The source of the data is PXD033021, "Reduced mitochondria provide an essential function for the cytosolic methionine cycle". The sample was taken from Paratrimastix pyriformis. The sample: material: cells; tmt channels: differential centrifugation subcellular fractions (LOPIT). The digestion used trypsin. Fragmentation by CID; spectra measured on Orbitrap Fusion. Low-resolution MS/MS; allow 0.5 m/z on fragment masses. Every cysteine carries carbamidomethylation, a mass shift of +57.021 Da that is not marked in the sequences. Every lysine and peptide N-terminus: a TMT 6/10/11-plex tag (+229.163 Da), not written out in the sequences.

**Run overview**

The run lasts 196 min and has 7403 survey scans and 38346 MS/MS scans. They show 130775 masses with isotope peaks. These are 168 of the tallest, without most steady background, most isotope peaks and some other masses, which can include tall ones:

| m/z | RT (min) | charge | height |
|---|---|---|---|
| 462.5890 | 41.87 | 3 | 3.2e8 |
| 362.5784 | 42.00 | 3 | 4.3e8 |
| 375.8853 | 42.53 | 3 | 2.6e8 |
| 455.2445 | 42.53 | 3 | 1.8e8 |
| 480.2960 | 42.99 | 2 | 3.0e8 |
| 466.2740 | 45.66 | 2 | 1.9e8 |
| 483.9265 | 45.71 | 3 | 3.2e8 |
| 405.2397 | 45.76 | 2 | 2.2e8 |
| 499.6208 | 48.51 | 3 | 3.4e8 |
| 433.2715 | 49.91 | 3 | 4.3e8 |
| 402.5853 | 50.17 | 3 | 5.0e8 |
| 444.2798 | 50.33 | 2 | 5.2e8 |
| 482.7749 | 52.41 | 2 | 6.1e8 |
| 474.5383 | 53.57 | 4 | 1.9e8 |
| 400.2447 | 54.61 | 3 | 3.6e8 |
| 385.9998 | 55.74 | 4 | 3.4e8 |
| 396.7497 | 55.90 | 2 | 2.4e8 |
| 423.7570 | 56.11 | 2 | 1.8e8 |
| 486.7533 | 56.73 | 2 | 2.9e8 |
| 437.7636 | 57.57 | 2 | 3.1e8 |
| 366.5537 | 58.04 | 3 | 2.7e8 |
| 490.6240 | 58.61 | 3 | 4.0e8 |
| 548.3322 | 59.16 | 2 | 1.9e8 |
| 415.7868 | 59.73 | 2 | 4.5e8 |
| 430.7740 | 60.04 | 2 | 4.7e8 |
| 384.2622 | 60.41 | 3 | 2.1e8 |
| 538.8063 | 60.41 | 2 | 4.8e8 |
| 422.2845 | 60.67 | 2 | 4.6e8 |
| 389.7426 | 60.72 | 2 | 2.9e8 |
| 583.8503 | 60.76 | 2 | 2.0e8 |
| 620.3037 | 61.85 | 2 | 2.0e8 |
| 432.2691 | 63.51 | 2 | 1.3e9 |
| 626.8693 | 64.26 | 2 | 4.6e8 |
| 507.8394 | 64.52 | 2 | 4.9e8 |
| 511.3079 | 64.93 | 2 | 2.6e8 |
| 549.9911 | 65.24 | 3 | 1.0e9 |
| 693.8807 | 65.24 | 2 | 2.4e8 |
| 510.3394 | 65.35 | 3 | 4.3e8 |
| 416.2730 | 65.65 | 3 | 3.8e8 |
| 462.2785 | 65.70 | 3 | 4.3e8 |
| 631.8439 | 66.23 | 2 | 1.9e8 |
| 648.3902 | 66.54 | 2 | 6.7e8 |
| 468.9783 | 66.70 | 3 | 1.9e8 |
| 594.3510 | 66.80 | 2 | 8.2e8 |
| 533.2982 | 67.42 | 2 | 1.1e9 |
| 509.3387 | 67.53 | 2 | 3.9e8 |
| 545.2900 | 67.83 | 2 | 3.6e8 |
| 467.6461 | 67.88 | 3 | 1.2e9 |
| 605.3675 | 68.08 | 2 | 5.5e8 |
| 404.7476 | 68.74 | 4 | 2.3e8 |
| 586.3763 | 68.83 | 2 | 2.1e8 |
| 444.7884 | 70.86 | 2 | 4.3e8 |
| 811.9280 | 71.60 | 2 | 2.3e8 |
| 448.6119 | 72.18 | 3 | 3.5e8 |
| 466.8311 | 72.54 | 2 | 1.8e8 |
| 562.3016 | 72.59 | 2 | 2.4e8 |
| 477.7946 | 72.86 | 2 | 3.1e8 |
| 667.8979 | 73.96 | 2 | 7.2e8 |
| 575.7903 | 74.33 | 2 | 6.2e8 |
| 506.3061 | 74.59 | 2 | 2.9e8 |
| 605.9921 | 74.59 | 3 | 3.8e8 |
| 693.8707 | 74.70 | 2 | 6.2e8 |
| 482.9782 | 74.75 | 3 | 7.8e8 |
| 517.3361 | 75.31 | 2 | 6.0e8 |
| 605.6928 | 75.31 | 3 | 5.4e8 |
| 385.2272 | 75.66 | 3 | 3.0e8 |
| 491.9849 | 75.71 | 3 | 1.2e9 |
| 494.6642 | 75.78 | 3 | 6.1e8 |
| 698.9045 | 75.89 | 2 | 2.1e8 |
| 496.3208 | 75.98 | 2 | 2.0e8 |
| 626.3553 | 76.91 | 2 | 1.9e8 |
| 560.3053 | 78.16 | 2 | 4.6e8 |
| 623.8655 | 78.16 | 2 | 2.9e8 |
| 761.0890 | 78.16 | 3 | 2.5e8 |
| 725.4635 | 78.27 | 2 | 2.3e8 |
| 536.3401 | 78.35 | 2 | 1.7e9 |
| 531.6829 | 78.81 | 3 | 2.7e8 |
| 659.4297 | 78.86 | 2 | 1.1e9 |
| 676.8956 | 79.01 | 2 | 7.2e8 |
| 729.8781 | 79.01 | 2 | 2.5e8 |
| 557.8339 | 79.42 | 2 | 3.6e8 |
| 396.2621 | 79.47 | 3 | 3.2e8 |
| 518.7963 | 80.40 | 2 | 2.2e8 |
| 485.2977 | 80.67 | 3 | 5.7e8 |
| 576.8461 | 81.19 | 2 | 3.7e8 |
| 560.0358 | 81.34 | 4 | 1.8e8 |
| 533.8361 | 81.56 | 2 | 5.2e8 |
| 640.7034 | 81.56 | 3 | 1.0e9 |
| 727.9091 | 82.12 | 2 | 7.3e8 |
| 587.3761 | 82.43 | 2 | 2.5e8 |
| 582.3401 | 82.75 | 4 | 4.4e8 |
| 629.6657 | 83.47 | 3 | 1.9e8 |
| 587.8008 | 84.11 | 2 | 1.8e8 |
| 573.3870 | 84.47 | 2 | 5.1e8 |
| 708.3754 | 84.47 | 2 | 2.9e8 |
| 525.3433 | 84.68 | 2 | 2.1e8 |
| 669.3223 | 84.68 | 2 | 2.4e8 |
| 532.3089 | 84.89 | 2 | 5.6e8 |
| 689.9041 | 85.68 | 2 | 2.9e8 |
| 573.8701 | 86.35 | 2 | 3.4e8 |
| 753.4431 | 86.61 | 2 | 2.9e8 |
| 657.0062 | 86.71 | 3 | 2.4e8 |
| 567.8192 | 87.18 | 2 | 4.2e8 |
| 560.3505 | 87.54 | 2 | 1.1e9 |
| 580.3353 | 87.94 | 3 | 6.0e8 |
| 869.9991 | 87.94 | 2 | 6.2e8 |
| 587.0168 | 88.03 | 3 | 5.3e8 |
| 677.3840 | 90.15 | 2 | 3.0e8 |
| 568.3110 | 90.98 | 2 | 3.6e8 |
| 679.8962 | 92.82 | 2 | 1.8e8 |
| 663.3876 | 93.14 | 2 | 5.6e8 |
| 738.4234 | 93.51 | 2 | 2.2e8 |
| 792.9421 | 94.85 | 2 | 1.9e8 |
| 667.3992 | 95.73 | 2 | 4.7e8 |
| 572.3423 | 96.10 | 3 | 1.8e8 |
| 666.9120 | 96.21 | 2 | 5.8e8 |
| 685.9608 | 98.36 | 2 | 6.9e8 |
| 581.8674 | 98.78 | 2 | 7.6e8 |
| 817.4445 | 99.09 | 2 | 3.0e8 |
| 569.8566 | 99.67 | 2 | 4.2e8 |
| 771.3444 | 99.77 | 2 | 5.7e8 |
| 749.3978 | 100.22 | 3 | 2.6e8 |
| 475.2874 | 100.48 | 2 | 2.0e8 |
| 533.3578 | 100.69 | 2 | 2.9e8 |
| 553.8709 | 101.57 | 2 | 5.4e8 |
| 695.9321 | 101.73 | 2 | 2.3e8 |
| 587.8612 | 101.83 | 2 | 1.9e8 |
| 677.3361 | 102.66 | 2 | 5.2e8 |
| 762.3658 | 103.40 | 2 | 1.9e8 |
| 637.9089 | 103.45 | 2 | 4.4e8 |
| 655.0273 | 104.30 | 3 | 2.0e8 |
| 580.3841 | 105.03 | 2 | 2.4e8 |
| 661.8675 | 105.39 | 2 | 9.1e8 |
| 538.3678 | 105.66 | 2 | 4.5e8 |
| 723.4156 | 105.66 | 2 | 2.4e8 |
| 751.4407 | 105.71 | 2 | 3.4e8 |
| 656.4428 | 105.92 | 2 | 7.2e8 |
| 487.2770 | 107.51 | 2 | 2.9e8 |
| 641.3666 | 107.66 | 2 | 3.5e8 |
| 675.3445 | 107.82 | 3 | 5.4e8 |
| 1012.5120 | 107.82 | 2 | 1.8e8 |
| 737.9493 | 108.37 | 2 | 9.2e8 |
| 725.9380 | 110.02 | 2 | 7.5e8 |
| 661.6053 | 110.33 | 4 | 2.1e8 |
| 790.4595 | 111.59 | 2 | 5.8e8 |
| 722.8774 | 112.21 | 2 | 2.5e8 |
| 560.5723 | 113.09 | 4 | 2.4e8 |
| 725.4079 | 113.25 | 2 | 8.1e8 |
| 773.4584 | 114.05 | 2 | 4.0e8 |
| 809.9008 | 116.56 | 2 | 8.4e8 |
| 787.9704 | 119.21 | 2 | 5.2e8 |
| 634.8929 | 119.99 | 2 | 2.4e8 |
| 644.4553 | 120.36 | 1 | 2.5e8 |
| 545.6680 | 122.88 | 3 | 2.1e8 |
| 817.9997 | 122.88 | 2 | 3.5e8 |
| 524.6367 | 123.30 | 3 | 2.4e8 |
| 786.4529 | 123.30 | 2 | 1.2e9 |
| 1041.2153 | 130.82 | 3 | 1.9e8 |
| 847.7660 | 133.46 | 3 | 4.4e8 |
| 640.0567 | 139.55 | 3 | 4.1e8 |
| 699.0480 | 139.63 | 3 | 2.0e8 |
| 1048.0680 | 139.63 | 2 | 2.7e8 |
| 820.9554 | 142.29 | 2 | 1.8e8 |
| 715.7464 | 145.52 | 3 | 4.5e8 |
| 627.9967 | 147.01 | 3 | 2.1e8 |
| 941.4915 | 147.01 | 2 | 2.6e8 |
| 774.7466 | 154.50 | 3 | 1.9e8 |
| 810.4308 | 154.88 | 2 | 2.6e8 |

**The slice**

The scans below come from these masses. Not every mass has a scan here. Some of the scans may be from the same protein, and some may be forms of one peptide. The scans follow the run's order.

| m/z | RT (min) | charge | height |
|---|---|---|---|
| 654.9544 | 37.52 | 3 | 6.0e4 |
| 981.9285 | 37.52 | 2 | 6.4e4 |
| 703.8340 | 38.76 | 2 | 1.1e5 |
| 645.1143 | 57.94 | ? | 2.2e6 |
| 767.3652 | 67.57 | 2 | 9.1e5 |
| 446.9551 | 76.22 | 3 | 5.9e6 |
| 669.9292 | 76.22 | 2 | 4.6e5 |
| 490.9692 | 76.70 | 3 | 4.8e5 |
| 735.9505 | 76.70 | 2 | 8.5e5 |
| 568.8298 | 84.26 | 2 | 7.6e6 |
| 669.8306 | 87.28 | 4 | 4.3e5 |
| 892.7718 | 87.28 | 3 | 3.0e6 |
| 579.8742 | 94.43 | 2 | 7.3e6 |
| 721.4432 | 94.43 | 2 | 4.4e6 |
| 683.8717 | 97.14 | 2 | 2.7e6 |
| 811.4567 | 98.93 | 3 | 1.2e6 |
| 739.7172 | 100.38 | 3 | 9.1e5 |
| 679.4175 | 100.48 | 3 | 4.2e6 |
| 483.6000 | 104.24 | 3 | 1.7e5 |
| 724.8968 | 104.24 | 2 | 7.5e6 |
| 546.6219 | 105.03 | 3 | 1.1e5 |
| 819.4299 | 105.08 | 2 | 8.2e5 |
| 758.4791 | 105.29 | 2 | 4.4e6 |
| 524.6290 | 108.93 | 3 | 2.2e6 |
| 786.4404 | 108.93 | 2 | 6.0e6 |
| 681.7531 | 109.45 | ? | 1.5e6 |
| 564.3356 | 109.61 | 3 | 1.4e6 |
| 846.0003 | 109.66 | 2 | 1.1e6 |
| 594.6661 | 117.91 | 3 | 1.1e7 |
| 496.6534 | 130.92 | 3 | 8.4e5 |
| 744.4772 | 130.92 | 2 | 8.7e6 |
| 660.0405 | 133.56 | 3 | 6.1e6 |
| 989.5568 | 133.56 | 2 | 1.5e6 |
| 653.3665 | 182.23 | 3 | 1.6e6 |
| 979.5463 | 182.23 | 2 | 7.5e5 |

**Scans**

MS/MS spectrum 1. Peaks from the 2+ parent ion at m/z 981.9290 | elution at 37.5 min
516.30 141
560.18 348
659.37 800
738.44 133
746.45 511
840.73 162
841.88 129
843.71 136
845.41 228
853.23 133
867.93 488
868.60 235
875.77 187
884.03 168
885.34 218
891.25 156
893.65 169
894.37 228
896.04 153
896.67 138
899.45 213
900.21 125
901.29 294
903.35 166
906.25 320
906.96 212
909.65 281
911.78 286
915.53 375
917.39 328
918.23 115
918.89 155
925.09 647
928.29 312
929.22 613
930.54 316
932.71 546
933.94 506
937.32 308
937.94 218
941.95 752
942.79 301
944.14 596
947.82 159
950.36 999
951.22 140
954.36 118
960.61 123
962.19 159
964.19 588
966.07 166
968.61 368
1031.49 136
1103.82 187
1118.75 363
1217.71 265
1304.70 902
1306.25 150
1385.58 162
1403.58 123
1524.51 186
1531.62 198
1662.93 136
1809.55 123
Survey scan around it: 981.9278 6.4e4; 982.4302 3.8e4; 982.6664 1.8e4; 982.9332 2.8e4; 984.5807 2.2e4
Matched peaks:
516.30 → a4
560.18 → y5 or y11 2+
659.37 → b5
746.45 → y7
845.41 → b7
932.71 → y9
1031.49 → b9
1118.75 → y11
1217.71 → b11
1304.70 → y13
1385.58 → b13-H2O
1403.58 → b13
1531.62 → b15 or y15-NH3
1662.93 → y17
Best candidate: AGGEDGEGEGEGEGAEQR
How sure: 0.90

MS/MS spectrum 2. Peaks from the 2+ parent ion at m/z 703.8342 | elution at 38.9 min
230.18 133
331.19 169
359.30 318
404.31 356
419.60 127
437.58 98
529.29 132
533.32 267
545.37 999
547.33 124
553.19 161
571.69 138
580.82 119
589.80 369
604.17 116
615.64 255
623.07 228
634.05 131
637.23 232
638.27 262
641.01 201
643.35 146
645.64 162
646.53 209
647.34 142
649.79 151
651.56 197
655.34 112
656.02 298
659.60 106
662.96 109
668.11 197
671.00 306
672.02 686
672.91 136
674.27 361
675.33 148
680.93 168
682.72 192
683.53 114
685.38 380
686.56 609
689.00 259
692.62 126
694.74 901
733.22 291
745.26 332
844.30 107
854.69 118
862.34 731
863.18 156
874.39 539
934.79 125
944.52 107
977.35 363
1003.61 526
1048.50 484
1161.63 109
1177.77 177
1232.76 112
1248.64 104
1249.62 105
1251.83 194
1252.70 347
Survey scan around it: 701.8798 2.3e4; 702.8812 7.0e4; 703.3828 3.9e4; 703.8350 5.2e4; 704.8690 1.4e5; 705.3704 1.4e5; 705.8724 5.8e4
Matched peaks:
331.19 → a1
359.30 → b1
404.31 → y4
533.32 → y5
545.37 → b3
674.27 → b4
675.33 → b4 iso1
694.74 → prec-H2O 2+
733.22 → y7
745.26 → b5
844.30 → y8-H2O
862.34 → y8
863.18 → y8 iso1
874.39 → b6
977.35 → y9
1003.61 → b7
1048.50 → y10
1161.63 → b9
1232.76 → b10
Best candidate: EADEAEESAAR
How sure: 0.99

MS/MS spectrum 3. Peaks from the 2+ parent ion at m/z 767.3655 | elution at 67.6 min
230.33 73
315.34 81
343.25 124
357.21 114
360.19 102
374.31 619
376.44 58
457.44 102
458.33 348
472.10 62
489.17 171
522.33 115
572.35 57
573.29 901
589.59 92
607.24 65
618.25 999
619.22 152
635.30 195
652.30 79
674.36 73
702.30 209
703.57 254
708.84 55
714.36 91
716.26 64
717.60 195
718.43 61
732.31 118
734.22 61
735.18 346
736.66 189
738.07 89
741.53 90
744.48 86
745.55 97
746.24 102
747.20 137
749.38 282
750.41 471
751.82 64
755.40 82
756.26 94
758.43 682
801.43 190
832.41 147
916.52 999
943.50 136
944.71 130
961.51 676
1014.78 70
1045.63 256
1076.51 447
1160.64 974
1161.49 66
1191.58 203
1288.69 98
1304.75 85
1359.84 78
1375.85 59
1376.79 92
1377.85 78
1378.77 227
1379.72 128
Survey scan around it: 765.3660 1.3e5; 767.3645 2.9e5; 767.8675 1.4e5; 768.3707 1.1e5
Matched peaks:
315.34 → a1
343.25 → b1
357.21 → y3-NH3
374.31 → y3
458.33 → b2
489.17 → y4
573.29 → b3
618.25 → y5
619.22 → y5 iso1
674.36 → a4
702.30 → b4
716.26 → y6-NH3
758.43 → prec-H2O 2+
801.43 → b5
832.41 → y7
916.52 → b6
943.50 → y8-H2O
961.51 → y8
1045.63 → b7
1076.51 → y9
1160.64 → b8
1161.49 → b8 iso1
1191.58 → y10
1288.69 → b9
1359.84 → b10
Best candidate: LDDEVDEDQAR
How sure: 0.99

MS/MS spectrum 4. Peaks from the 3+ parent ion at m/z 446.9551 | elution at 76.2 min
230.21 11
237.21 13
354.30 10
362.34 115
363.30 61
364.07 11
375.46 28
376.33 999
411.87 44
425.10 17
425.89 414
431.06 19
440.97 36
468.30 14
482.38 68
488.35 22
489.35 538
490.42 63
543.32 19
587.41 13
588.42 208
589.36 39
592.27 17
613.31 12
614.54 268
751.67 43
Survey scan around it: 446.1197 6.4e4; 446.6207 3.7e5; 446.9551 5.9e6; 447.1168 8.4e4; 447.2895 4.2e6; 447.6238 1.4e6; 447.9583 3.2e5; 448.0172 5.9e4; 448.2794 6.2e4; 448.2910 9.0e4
Matched peaks:
376.33 → y1
425.89 → b6 2+
440.97 → prec-H2O 3+
489.35 → y2
490.42 → y2 iso1
543.32 → b3
588.42 → y3
589.36 → y3 iso1
614.54 → b4
Best candidate: EALAHVLK
How sure: 0.99

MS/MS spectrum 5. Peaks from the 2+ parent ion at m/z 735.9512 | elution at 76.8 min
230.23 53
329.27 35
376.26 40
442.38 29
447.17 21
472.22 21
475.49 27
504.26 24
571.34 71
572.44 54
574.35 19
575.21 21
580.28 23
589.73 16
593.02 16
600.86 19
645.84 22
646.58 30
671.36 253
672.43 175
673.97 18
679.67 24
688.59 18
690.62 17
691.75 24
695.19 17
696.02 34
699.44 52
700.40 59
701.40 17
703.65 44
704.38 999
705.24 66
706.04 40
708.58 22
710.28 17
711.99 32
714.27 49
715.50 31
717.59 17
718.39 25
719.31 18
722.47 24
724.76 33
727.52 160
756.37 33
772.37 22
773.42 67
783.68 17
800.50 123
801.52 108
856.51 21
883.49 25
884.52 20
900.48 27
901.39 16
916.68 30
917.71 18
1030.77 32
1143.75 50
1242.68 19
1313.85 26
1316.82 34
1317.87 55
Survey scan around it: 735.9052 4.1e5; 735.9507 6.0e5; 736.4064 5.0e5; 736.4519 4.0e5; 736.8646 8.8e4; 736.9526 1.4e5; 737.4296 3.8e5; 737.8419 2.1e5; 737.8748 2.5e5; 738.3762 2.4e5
Matched peaks:
329.27 → b1
376.26 → y1
442.38 → b2
571.34 → b3
574.35 → y3
671.36 → y4
699.44 → b4
800.50 → b5
883.49 → y6-NH3
900.48 → y6
901.39 → y6 iso1
Best candidate: VLEQTPPTK
How sure: 0.99

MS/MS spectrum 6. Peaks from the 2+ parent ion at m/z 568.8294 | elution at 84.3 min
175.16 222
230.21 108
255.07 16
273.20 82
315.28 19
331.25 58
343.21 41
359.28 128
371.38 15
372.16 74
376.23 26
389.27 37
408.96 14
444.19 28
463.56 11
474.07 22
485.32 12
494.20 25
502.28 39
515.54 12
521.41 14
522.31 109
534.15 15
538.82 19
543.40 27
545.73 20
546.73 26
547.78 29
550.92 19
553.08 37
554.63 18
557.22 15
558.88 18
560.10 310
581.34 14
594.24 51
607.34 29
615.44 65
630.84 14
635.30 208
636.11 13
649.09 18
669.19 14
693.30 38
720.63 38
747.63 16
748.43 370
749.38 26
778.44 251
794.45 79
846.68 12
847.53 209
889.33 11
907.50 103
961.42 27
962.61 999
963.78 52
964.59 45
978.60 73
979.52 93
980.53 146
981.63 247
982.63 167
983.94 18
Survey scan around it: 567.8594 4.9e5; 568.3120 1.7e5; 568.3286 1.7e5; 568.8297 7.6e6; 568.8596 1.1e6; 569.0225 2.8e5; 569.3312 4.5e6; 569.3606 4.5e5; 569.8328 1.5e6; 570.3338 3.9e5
Matched peaks:
175.16 → y1
273.20 → y2-NH3
331.25 → a1
359.28 → b1
372.16 → y3-NH3
389.27 → y3
502.28 → y4
522.31 → b2
560.10 → prec-H2O 2+
607.34 → a3
615.44 → y5
635.30 → b3
636.11 → b3 iso1
748.43 → b4
749.38 → b4 iso1
778.44 → y6
847.53 → b5
962.61 → b6
963.78 → b6 iso1
Best candidate: EYLIVDR
How sure: 0.99

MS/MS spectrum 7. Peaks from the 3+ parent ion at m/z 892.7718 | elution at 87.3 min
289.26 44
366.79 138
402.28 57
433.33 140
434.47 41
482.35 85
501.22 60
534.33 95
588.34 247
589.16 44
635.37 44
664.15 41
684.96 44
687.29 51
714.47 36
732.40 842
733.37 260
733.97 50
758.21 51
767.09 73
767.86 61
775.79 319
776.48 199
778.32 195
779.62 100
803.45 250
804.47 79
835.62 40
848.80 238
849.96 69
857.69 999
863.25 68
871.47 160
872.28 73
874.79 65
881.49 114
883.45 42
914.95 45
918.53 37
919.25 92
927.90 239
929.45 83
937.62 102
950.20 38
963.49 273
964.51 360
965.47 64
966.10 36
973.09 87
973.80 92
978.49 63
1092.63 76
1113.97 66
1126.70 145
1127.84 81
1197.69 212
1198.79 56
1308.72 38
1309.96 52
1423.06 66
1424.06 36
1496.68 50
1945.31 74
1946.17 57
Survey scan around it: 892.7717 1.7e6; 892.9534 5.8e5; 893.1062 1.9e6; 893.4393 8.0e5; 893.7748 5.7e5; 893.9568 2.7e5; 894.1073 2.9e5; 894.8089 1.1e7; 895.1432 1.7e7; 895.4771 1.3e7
Matched peaks:
366.79 → y5 2+
433.33 → y2
434.47 → y2 iso1
482.35 → y7 2+
501.22 → b3
534.33 → y3
635.37 → y4
684.96 → y10 2+
714.47 → y5-H2O
732.40 → y5
733.37 → y5 iso1
767.09 → b12-H2O 2+
775.79 → b12 2+
778.32 → b5
803.45 → y6
804.47 → y6 iso1
848.80 → b13-H2O 2+ or b13-NH3 2+
857.69 → b13 2+
937.62 → b14 2+
950.20 → y15 2+
963.49 → y7
973.09 → b15 2+
978.49 → b7
1092.63 → b8
1126.70 → y8
1127.84 → y8 iso1
1308.72 → b10
Best candidate: AEAYNISNTDNQYCAPTTGK
How sure: 0.99

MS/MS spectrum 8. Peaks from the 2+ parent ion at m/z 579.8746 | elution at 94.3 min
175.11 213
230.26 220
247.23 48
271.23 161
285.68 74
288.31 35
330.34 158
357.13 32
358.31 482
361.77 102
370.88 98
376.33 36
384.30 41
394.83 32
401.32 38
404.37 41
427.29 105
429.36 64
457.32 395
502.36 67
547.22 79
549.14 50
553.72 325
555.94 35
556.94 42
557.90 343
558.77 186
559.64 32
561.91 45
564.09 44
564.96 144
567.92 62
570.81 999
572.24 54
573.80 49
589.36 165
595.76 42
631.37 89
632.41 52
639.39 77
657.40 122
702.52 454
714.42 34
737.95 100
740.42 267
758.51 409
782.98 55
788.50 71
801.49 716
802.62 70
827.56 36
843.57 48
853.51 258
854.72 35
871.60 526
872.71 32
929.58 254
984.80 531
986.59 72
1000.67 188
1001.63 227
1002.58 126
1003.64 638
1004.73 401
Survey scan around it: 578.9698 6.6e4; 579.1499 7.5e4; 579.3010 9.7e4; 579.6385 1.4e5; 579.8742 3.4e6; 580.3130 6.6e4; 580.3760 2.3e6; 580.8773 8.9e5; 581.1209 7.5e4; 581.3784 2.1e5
Matched peaks:
175.11 → y1
271.23 → y2-NH3
288.31 → y2
330.34 → a1
358.31 → b1
384.30 → y3-NH3
401.32 → y3
429.36 → a2
457.32 → b2
502.36 → y4
570.81 → prec-H2O 2+
589.36 → y5
639.39 → b4-H2O
657.40 → b4
702.52 → y6
740.42 → b5-H2O
758.51 → b5
801.49 → y7
802.62 → y7 iso1
843.57 → a6
853.51 → b6-H2O
871.60 → b6
872.71 → b6 iso1
984.80 → b7
Best candidate: QVISTILR
How sure: 0.99

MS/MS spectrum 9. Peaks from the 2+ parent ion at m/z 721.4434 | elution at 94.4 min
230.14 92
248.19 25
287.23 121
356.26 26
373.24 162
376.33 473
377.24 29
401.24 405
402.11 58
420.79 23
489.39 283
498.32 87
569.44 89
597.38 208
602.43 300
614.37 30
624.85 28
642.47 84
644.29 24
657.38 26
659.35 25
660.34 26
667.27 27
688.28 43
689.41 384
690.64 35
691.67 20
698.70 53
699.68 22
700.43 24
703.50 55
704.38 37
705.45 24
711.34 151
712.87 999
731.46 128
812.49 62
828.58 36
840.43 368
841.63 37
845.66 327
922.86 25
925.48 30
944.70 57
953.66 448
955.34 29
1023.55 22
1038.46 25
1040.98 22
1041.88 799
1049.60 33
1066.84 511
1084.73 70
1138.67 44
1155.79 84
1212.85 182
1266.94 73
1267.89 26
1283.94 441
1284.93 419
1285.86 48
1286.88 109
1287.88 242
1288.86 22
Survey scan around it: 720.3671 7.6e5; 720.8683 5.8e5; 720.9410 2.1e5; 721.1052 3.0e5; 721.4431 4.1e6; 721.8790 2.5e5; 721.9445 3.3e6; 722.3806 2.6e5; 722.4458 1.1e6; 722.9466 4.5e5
Matched peaks:
287.23 → b1
373.24 → a2
376.33 → y1
377.24 → y1 iso1
401.24 → b2
402.11 → b2 iso1
489.39 → y2
498.32 → b3
569.44 → a4 or y8-H2O 2+
597.38 → b4
602.43 → y3
711.34 → b5
712.87 → prec-H2O 2+
731.46 → y4
812.49 → a6
828.58 → y5-NH3
840.43 → b6
845.66 → y5
944.70 → y6
953.66 → b7
1041.88 → y7
1049.60 → b8-NH3
1138.67 → y8-NH3
1155.79 → y8
Best candidate: GNPVNELIK
How sure: 0.99

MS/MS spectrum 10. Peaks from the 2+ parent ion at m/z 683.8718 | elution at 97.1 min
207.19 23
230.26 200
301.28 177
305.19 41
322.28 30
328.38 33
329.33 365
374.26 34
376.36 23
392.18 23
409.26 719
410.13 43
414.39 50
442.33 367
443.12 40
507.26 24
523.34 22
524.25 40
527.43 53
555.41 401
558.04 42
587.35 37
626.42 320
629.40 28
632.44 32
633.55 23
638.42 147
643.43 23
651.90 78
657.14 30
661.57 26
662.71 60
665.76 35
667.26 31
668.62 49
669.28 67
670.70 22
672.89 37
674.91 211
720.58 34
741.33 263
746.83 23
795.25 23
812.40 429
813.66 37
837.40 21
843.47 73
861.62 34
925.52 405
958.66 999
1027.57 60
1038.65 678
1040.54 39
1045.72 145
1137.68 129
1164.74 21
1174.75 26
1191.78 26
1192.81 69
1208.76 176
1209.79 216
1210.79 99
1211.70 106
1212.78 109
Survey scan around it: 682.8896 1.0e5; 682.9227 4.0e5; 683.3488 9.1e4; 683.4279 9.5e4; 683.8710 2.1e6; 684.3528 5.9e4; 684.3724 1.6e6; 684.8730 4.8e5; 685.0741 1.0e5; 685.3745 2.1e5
Matched peaks:
301.28 → a1
305.19 → y2-NH3
322.28 → y2
329.33 → b1
392.18 → y3-NH3
409.26 → y3
410.13 → y3 iso1
414.39 → a2
442.33 → b2
507.26 → y4-NH3
524.25 → y4
527.43 → a3
555.41 → b3
626.42 → b4
667.26 → y5-NH3
674.91 → prec-H2O 2+
741.33 → y6
812.40 → y7
843.47 → b6
925.52 → y8
958.66 → b7
1027.57 → b8-H2O
1038.65 → y9
1045.72 → b8
1164.74 → a9
1174.75 → b9-H2O
1192.81 → b9
Best candidate: VLIAGCDSFR
How sure: 0.99

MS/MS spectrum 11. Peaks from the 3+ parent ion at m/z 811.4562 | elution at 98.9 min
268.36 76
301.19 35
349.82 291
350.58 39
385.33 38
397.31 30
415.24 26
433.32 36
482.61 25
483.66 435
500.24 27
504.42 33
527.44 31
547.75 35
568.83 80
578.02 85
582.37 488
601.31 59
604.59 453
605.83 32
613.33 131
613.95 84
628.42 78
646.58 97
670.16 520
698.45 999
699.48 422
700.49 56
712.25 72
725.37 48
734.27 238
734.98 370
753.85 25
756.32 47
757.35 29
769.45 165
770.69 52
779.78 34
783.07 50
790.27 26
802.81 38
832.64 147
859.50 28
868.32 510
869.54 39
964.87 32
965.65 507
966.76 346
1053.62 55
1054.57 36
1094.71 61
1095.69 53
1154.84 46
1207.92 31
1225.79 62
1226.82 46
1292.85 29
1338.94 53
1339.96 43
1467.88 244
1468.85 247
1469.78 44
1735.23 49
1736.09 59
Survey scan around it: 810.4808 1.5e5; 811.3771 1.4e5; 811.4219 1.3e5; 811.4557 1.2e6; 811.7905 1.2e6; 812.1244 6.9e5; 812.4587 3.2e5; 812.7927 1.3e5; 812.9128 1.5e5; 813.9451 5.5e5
Matched peaks:
301.19 → b1
349.82 → y5 2+
385.33 → y6 2+
415.24 → y2-H2O
433.32 → y2
483.66 → y8 2+
500.24 → b3
504.42 → y3
568.83 → b11-H2O 2+
578.02 → b11 2+
601.31 → y4
604.59 → b12-H2O 2+ or y10 2+
613.33 → b12 2+
628.42 → b5
670.16 → b13 2+
698.45 → y5
734.27 → b14 2+
756.32 → b7
757.35 → b7 iso1
769.45 → y6
783.07 → b15 2+
832.64 → b16 2+
868.32 → b17 2+ or y7
965.65 → y8
966.76 → y8 iso1
1053.62 → b10
1054.57 → b10 iso1
1094.71 → y9
1095.69 → y9 iso1
1154.84 → b11
1207.92 → y10
1225.79 → b12
1226.82 → b12 iso1
1338.94 → b13
1339.96 → b13 iso1
1467.88 → b14
1468.85 → b14 iso1
Best candidate: AAQGAAGPAQ(deam)TALEPVAPPAGK
How sure: 0.90

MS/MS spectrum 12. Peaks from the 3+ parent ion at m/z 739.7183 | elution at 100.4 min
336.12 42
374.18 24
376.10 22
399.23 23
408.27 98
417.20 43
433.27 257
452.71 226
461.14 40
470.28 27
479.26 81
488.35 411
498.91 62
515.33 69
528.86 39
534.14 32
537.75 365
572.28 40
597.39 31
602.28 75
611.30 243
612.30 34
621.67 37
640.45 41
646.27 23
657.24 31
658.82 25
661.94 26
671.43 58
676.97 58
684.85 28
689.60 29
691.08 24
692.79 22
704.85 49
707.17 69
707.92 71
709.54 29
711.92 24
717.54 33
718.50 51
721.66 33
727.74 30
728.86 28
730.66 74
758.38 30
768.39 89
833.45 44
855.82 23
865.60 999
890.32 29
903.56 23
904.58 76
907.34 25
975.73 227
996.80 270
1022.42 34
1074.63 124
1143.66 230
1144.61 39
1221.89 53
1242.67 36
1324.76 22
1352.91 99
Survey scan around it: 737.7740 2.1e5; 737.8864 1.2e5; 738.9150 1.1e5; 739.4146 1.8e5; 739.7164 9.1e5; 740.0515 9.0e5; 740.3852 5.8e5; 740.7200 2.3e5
Matched peaks:
433.27 → y7 2+ or y11-NH3 3+
452.71 → b8 2+
479.26 → b9-H2O 2+
488.35 → b9 2+
515.33 → b3
537.75 → b10 2+
611.30 → b11 2+
676.97 → b12 2+
689.60 → b5
721.66 → y13 2+
768.39 → y6
865.60 → y7
904.58 → b8
975.73 → b9
996.80 → y8
1074.63 → b10
1143.66 → y9
1144.61 → y9 iso1
1221.89 → b11
1242.67 → y10
1352.91 → b12
Best candidate: LTASSSGAAVFMPPHEVMR
How sure: 0.99

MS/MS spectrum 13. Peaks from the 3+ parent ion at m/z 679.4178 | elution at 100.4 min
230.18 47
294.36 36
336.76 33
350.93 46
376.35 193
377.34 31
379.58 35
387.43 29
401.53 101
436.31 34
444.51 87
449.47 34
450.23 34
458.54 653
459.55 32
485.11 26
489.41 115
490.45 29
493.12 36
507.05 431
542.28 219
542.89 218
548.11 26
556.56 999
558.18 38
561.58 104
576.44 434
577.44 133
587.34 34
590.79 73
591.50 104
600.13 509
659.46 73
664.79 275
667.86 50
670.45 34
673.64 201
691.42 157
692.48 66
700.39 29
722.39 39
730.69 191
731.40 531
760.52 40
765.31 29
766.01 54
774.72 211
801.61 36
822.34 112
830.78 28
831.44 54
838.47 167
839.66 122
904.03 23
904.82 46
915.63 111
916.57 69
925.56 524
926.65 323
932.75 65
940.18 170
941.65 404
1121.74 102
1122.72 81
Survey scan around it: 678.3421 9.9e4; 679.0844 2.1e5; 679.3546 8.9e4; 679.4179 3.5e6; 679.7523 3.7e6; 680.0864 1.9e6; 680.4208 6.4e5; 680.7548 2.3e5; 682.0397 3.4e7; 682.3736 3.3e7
Matched peaks:
294.36 → b1 2+
350.93 → b2 2+
376.35 → y1
377.34 → y1 iso1
401.53 → b3 2+
458.54 → b4 2+
489.41 → y2
490.45 → y2 iso1
507.05 → b5 2+
556.56 → b6 2+
561.58 → y8 2+
576.44 → y3
577.44 → y3 iso1
587.34 → b1
600.13 → b7 2+
691.42 → y4
692.48 → y4 iso1
731.40 → b9 2+
774.72 → b10 2+
801.61 → b3
838.47 → y5
915.63 → b4
916.57 → b4 iso1
925.56 → y6
926.65 → y6 iso1
1121.74 → y8
1122.72 → y8 iso1
Best candidate: KITNPVSFDSLK
How sure: 0.99

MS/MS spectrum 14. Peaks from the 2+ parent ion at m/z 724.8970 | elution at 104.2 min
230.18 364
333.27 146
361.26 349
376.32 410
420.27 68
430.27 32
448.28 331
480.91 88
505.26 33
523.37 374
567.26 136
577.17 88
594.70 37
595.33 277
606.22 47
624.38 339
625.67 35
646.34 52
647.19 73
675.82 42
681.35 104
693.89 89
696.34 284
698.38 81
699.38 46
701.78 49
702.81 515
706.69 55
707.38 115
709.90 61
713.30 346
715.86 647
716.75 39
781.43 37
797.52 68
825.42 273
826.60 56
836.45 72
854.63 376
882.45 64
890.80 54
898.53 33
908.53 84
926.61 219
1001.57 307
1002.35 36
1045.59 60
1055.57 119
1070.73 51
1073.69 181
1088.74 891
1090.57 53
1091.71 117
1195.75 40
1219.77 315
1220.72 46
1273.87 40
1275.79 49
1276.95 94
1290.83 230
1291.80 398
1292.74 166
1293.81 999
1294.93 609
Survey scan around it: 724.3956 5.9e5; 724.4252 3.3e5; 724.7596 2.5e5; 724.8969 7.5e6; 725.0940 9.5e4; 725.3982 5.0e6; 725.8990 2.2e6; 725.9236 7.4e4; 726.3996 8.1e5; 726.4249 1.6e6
Matched peaks:
333.27 → a1
361.26 → b1
376.32 → y1
420.27 → a2
430.27 → b2-H2O
448.28 → b2
523.37 → y2
567.26 → a3
595.33 → b3
624.38 → y3
707.38 → y4-H2O or b4-NH3
715.86 → prec-H2O 2+
797.52 → a5
825.42 → b5
826.60 → b5 iso1
836.45 → y5-H2O
854.63 → y5
898.53 → a6
908.53 → b6-H2O
926.61 → b6
1001.57 → y6
1045.59 → a7
1055.57 → b7-H2O
1070.73 → y7-H2O
1073.69 → b7
1088.74 → y7
Best candidate: MSFETTFK
How sure: 0.99

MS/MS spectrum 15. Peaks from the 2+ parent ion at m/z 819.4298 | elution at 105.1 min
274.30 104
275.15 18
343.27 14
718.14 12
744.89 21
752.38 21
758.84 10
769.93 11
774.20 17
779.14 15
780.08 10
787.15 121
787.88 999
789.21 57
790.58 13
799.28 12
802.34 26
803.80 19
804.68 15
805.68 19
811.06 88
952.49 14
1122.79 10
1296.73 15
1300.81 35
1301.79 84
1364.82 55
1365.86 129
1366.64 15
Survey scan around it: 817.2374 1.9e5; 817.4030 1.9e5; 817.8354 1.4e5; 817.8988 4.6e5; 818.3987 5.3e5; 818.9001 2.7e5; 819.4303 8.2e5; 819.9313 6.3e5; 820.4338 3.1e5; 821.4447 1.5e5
Matched peaks:
274.30 → y2
1364.82 → b11
Best candidate: LFNAEM(ox)GLGADVR
How sure: 0.90

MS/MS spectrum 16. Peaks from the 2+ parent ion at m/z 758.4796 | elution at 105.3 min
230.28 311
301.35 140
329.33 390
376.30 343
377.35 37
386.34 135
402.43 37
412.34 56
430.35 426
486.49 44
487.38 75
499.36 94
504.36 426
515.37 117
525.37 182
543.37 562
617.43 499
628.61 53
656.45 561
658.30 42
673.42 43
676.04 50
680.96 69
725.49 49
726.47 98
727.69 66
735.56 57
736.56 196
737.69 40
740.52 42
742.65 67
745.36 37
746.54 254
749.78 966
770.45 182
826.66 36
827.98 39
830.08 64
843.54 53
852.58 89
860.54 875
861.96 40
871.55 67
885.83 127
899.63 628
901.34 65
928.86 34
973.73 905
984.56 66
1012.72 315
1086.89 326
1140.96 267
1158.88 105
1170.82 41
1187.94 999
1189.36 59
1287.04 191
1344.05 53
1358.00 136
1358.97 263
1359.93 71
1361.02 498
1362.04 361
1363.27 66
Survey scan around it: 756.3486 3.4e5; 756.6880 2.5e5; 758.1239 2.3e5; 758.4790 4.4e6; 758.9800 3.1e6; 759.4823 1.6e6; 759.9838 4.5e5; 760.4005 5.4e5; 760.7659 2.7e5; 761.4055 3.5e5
Matched peaks:
301.35 → a1
329.33 → b1
376.30 → y1
377.35 → y1 iso1
402.43 → a2
412.34 → b2-H2O
430.35 → b2
486.49 → y2-H2O
504.36 → y2
515.37 → a3
525.37 → b3-H2O
543.37 → b3
617.43 → y3
628.61 → a4
656.45 → b4
742.65 → a5
746.54 → y4
749.78 → prec-H2O 2+
770.45 → b5
843.54 → y5-NH3
860.54 → y5
871.55 → a6
899.63 → b6
973.73 → y6
1012.72 → b7
1086.89 → y7
1140.96 → b8
1170.82 → y8-NH3
1187.94 → y8
Best candidate: VTIINEIQK
How sure: 0.99

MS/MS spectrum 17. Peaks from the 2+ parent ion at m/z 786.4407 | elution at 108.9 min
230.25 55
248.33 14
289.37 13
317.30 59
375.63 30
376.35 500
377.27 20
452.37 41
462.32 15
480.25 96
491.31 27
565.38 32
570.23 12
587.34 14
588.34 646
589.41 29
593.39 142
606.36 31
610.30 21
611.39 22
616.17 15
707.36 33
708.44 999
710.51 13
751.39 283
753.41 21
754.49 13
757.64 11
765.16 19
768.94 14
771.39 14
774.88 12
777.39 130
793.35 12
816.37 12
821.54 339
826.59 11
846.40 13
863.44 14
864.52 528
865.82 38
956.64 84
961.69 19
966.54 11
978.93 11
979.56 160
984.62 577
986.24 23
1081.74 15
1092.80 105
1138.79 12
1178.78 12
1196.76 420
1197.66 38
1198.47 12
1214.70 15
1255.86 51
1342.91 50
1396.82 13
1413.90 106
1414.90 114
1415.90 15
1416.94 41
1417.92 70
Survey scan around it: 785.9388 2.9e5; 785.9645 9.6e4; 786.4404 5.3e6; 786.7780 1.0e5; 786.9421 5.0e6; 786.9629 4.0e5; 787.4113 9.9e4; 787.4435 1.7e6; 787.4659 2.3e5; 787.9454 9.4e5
Matched peaks:
317.30 → b1
376.35 → y1
377.27 → y1 iso1
452.37 → a2
480.25 → b2
491.31 → y2
565.38 → a3
588.34 → y3
589.41 → y3 iso1
593.39 → b3
708.44 → b4
751.39 → y4
777.39 → prec-H2O 2+
821.54 → b5
864.52 → y5
956.64 → a6
979.56 → y6
984.62 → b6
1092.80 → y7
1196.76 → b8
1197.66 → b8 iso1
1255.86 → y8
Best candidate: SYLDLYPDK
How sure: 0.99

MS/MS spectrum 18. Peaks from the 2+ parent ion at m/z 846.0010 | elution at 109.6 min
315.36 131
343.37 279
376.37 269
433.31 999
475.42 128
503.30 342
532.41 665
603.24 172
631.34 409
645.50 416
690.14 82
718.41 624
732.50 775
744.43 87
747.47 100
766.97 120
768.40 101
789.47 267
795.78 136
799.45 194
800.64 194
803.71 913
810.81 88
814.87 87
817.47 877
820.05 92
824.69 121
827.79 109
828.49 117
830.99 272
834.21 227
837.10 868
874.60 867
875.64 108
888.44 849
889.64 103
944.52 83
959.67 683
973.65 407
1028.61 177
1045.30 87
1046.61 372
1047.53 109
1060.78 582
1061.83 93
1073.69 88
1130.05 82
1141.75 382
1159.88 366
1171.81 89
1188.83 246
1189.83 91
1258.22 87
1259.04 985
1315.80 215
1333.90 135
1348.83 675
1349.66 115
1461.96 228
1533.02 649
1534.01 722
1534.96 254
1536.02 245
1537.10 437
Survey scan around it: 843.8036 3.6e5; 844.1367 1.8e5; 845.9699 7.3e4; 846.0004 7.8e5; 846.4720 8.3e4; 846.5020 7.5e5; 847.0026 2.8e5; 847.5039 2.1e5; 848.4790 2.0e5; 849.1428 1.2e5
Matched peaks:
315.36 → a1
343.37 → b1
376.37 → y1
433.31 → y2
475.42 → a2
503.30 → b2
532.41 → y3
631.34 → b3
645.50 → y4
718.41 → b4
732.50 → y5
789.47 → a5
799.45 → b5-H2O
803.71 → y6
817.47 → b5
837.10 → prec-H2O 2+
874.60 → y7
875.64 → y7 iso1
888.44 → b6
959.67 → b7
973.65 → y8
1028.61 → b8-H2O
1046.61 → b8
1047.53 → b8 iso1
1060.78 → y9
1061.83 → y9 iso1
1171.81 → y10-NH3
1188.83 → y10
1189.83 → y10 iso1
1315.80 → b11
1348.83 → y11
1349.66 → y11 iso1
Best candidate: LCQSVAASLVGK
How sure: 0.99

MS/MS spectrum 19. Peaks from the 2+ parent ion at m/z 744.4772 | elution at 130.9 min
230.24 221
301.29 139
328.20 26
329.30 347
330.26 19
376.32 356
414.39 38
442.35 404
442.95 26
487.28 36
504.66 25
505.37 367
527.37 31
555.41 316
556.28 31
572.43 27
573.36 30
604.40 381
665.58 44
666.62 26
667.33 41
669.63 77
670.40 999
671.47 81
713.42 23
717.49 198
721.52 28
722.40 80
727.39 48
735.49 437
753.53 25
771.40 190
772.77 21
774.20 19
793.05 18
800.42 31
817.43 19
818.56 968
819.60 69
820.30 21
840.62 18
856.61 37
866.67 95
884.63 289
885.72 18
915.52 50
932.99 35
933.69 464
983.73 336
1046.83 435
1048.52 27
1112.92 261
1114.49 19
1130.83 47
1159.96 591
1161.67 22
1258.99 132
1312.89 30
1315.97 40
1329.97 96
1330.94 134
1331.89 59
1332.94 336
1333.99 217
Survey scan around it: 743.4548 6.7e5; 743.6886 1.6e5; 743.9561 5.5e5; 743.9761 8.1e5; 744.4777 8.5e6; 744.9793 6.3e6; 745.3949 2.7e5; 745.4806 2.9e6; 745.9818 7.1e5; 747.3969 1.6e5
Matched peaks:
301.29 → a1
329.30 → b1
376.32 → y1
414.39 → a2
442.35 → b2
487.28 → y2-H2O
505.37 → y2
527.37 → a3
555.41 → b3
556.28 → b3 iso1
604.40 → y3
670.40 → b4
671.47 → b4 iso1
717.49 → y4
735.49 → prec-H2O 2+
753.53 → b5-H2O
771.40 → b5
818.56 → y5
819.60 → y5 iso1
856.61 → a6
866.67 → b6-H2O
884.63 → b6
885.72 → b6 iso1
915.52 → y6-H2O
933.69 → y6
983.73 → b7
1046.83 → y7
1112.92 → b8
1159.96 → y8
Best candidate: VLLDTLVEK
How sure: 0.99

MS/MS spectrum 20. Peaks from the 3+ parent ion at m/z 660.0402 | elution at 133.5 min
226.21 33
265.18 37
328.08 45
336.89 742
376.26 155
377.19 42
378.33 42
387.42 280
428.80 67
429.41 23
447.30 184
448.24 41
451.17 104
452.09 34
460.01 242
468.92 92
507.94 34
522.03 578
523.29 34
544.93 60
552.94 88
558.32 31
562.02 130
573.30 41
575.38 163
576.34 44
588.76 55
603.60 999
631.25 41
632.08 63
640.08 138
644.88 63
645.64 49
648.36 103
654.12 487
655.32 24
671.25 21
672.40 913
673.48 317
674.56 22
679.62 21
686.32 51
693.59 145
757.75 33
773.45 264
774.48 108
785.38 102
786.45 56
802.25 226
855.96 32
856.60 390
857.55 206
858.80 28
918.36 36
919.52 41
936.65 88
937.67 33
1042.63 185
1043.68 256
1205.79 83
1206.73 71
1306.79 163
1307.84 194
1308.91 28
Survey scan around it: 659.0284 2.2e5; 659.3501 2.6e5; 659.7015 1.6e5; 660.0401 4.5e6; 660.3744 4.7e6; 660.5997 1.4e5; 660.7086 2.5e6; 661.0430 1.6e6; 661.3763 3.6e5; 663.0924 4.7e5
Matched peaks:
336.89 → y4 2+
376.26 → y1
377.19 → y1 iso1
387.42 → y5 2+
428.80 → b6 2+
447.30 → y2
448.24 → y2 iso1
460.01 → y6-H2O 2+
468.92 → y6 2+
522.03 → b7 2+
552.94 → y7-H2O 2+
558.32 → y3-NH3
562.02 → y7 2+
573.30 → b3
575.38 → y3
576.34 → y3 iso1
603.60 → b8 2+
644.88 → b9-H2O 2+
672.40 → y4
673.48 → y4 iso1
686.32 → b4
693.59 → b10-H2O 2+
773.45 → y5
774.48 → y5 iso1
785.38 → b5
786.45 → b5 iso1
802.25 → b12 2+
856.60 → b6
857.55 → b6 iso1
919.52 → y6-NH3
936.65 → y6
937.67 → y6 iso1
1042.63 → b7
1205.79 → b8
1206.73 → b8 iso1
1306.79 → b9
Best candidate: VEDIVAWYTPQAK
How sure: 0.99

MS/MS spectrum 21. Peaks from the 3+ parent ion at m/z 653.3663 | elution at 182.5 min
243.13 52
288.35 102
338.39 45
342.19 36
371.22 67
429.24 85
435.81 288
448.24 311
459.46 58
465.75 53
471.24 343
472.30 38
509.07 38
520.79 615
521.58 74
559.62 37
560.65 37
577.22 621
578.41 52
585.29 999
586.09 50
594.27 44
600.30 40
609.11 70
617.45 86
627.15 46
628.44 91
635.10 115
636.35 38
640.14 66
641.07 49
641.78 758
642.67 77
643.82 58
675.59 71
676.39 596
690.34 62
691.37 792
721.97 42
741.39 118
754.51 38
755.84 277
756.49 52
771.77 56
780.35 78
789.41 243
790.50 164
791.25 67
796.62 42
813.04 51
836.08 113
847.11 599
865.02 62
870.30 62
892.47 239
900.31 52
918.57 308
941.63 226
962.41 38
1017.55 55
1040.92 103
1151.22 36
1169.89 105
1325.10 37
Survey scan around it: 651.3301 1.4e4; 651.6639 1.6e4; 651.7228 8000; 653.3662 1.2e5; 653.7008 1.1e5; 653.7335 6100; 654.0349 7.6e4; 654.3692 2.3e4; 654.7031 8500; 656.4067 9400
Matched peaks:
288.35 → y2
435.81 → b6 2+
448.24 → y3
471.24 → b7 2+
520.79 → b8 2+
577.22 → y4
578.41 → y4 iso1
585.29 → b9 2+
628.44 → b4
641.78 → b10 2+
676.39 → y5
691.37 → b11 2+
741.39 → b5
755.84 → b12 2+
789.41 → y6
836.08 → b13 2+
892.47 → b14 2+
918.57 → y7
941.63 → b7
1017.55 → y8
1169.89 → b9
Best candidate: LADVLEAVEIVECIR
How sure: 0.99

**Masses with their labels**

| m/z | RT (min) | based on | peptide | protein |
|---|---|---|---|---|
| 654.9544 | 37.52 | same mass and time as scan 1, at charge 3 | AGGEDGEGEGEGEGAEQR | DNA-directed RNA polymerase subunit (A0ABQ8UK52) |
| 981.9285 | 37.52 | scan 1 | AGGEDGEGEGEGEGAEQR | DNA-directed RNA polymerase subunit (A0ABQ8UK52) |
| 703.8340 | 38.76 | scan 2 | EADEAEESAAR | DNA-directed RNA polymerase subunit (A0ABQ8UK52) |
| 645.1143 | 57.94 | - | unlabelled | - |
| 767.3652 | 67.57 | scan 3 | LDDEVDEDQAR | DNA-directed RNA polymerase subunit (A0ABQ8UK52) |
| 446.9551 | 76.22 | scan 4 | EALAHVLK | DNA-directed RNA polymerase subunit (A0ABQ8UK52) |
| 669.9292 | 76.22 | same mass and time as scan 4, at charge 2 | EALAHVLK | DNA-directed RNA polymerase subunit (A0ABQ8UK52) |
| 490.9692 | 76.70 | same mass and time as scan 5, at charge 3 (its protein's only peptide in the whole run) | VLEQTPPTK | 5'-3' exoribonuclease 1 (A0ABQ8UK96) (rests on one peptide) |
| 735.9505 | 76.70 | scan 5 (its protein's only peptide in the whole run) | VLEQTPPTK | 5'-3' exoribonuclease 1 (A0ABQ8UK96) (rests on one peptide) |
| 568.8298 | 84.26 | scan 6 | EYLIVDR | DNA-directed RNA polymerase subunit (A0ABQ8UK52) |
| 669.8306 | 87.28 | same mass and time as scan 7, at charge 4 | AEAYNISNTDNQYCAPTTGK | DNA-directed RNA polymerase subunit (A0ABQ8UK52) |
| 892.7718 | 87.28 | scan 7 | AEAYNISNTDNQYCAPTTGK | DNA-directed RNA polymerase subunit (A0ABQ8UK52) |
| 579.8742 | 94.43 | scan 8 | QVISTILR | DNA-directed RNA polymerase subunit (A0ABQ8UK52) |
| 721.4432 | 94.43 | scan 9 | GNPVNELIK | Signal recognition particle receptor subunit alpha (A0ABQ8UU29) |
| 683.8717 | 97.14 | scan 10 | VLIAGCDSFR | Signal recognition particle receptor subunit alpha (A0ABQ8UU29) |
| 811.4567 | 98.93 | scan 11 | AAQGAAGPAQ(deam)TALEPVAPPAGK | DNA-directed RNA polymerase subunit (A0ABQ8UK52) |
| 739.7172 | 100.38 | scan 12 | LTASSSGAAVFMPPHEVMR | DNA-directed RNA polymerase subunit (A0ABQ8UK52) |
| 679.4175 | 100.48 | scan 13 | KITNPVSFDSLK | DNA-directed RNA polymerase subunit (A0ABQ8UK52) |
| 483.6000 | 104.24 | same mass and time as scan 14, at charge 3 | MSFETTFK | DNA-directed RNA polymerase subunit (A0ABQ8UK52) |
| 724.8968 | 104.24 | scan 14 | MSFETTFK | DNA-directed RNA polymerase subunit (A0ABQ8UK52) |
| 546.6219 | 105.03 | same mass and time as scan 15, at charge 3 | LFNAEM(ox)GLGADVR | Cell wall regulatory locus protein (A0ABQ8UNN9) |
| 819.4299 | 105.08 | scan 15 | LFNAEM(ox)GLGADVR | Cell wall regulatory locus protein (A0ABQ8UNN9) |
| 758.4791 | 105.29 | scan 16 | VTIINEIQK | DNA-directed RNA polymerase subunit (A0ABQ8UK52) |
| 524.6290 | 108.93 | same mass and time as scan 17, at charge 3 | SYLDLYPDK | Cell wall regulatory locus protein (A0ABQ8UNN9) |
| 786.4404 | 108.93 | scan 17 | SYLDLYPDK | Cell wall regulatory locus protein (A0ABQ8UNN9) |
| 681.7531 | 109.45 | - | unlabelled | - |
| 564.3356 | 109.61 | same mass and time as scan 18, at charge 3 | LCQSVAASLVGK | Signal recognition particle receptor subunit alpha (A0ABQ8UU29) |
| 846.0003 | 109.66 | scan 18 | LCQSVAASLVGK | Signal recognition particle receptor subunit alpha (A0ABQ8UU29) |
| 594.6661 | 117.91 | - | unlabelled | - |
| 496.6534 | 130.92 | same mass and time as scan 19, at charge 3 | VLLDTLVEK | DNA-directed RNA polymerase subunit (A0ABQ8UK52) |
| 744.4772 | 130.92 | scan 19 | VLLDTLVEK | DNA-directed RNA polymerase subunit (A0ABQ8UK52) |
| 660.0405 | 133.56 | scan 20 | VEDIVAWYTPQAK | Cell wall regulatory locus protein (A0ABQ8UNN9) |
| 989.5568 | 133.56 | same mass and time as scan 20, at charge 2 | VEDIVAWYTPQAK | Cell wall regulatory locus protein (A0ABQ8UNN9) |
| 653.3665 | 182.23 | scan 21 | LADVLEAVEIVECIR | DNA-directed RNA polymerase subunit (A0ABQ8UK52) |
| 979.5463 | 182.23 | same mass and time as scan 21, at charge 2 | LADVLEAVEIVECIR | DNA-directed RNA polymerase subunit (A0ABQ8UK52) |

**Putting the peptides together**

- Scans 1, 2, 3, 4, 6, 7, 8, 11, 12, 13, 14, 16, 19 and 21: 14 peptides of DNA-directed RNA polymerase subunit (PAPYR_4329, A0ABQ8UK52). These scans cover residues 24-35, 369-387, 396-402, 473-494, 742-761, 825-832, 970-977, 1354-1368, 1466-1494, 1523-1533, 1688-1696, 1767-1775 and 1820-1827 of its 1959 residues.
- Scans 9, 10 and 18: 3 peptides of Signal recognition particle receptor subunit alpha (PAPYR_1532, A0ABQ8UU29). These scans cover residues 25-33, 418-429 and 576-585 of its 734 residues.
- Scans 15, 17 and 20: 3 peptides of Cell wall regulatory locus protein (PAPYR_3051, A0ABQ8UNN9). These scans cover residues 245-257, 391-399 and 425-437 of its 1778 residues.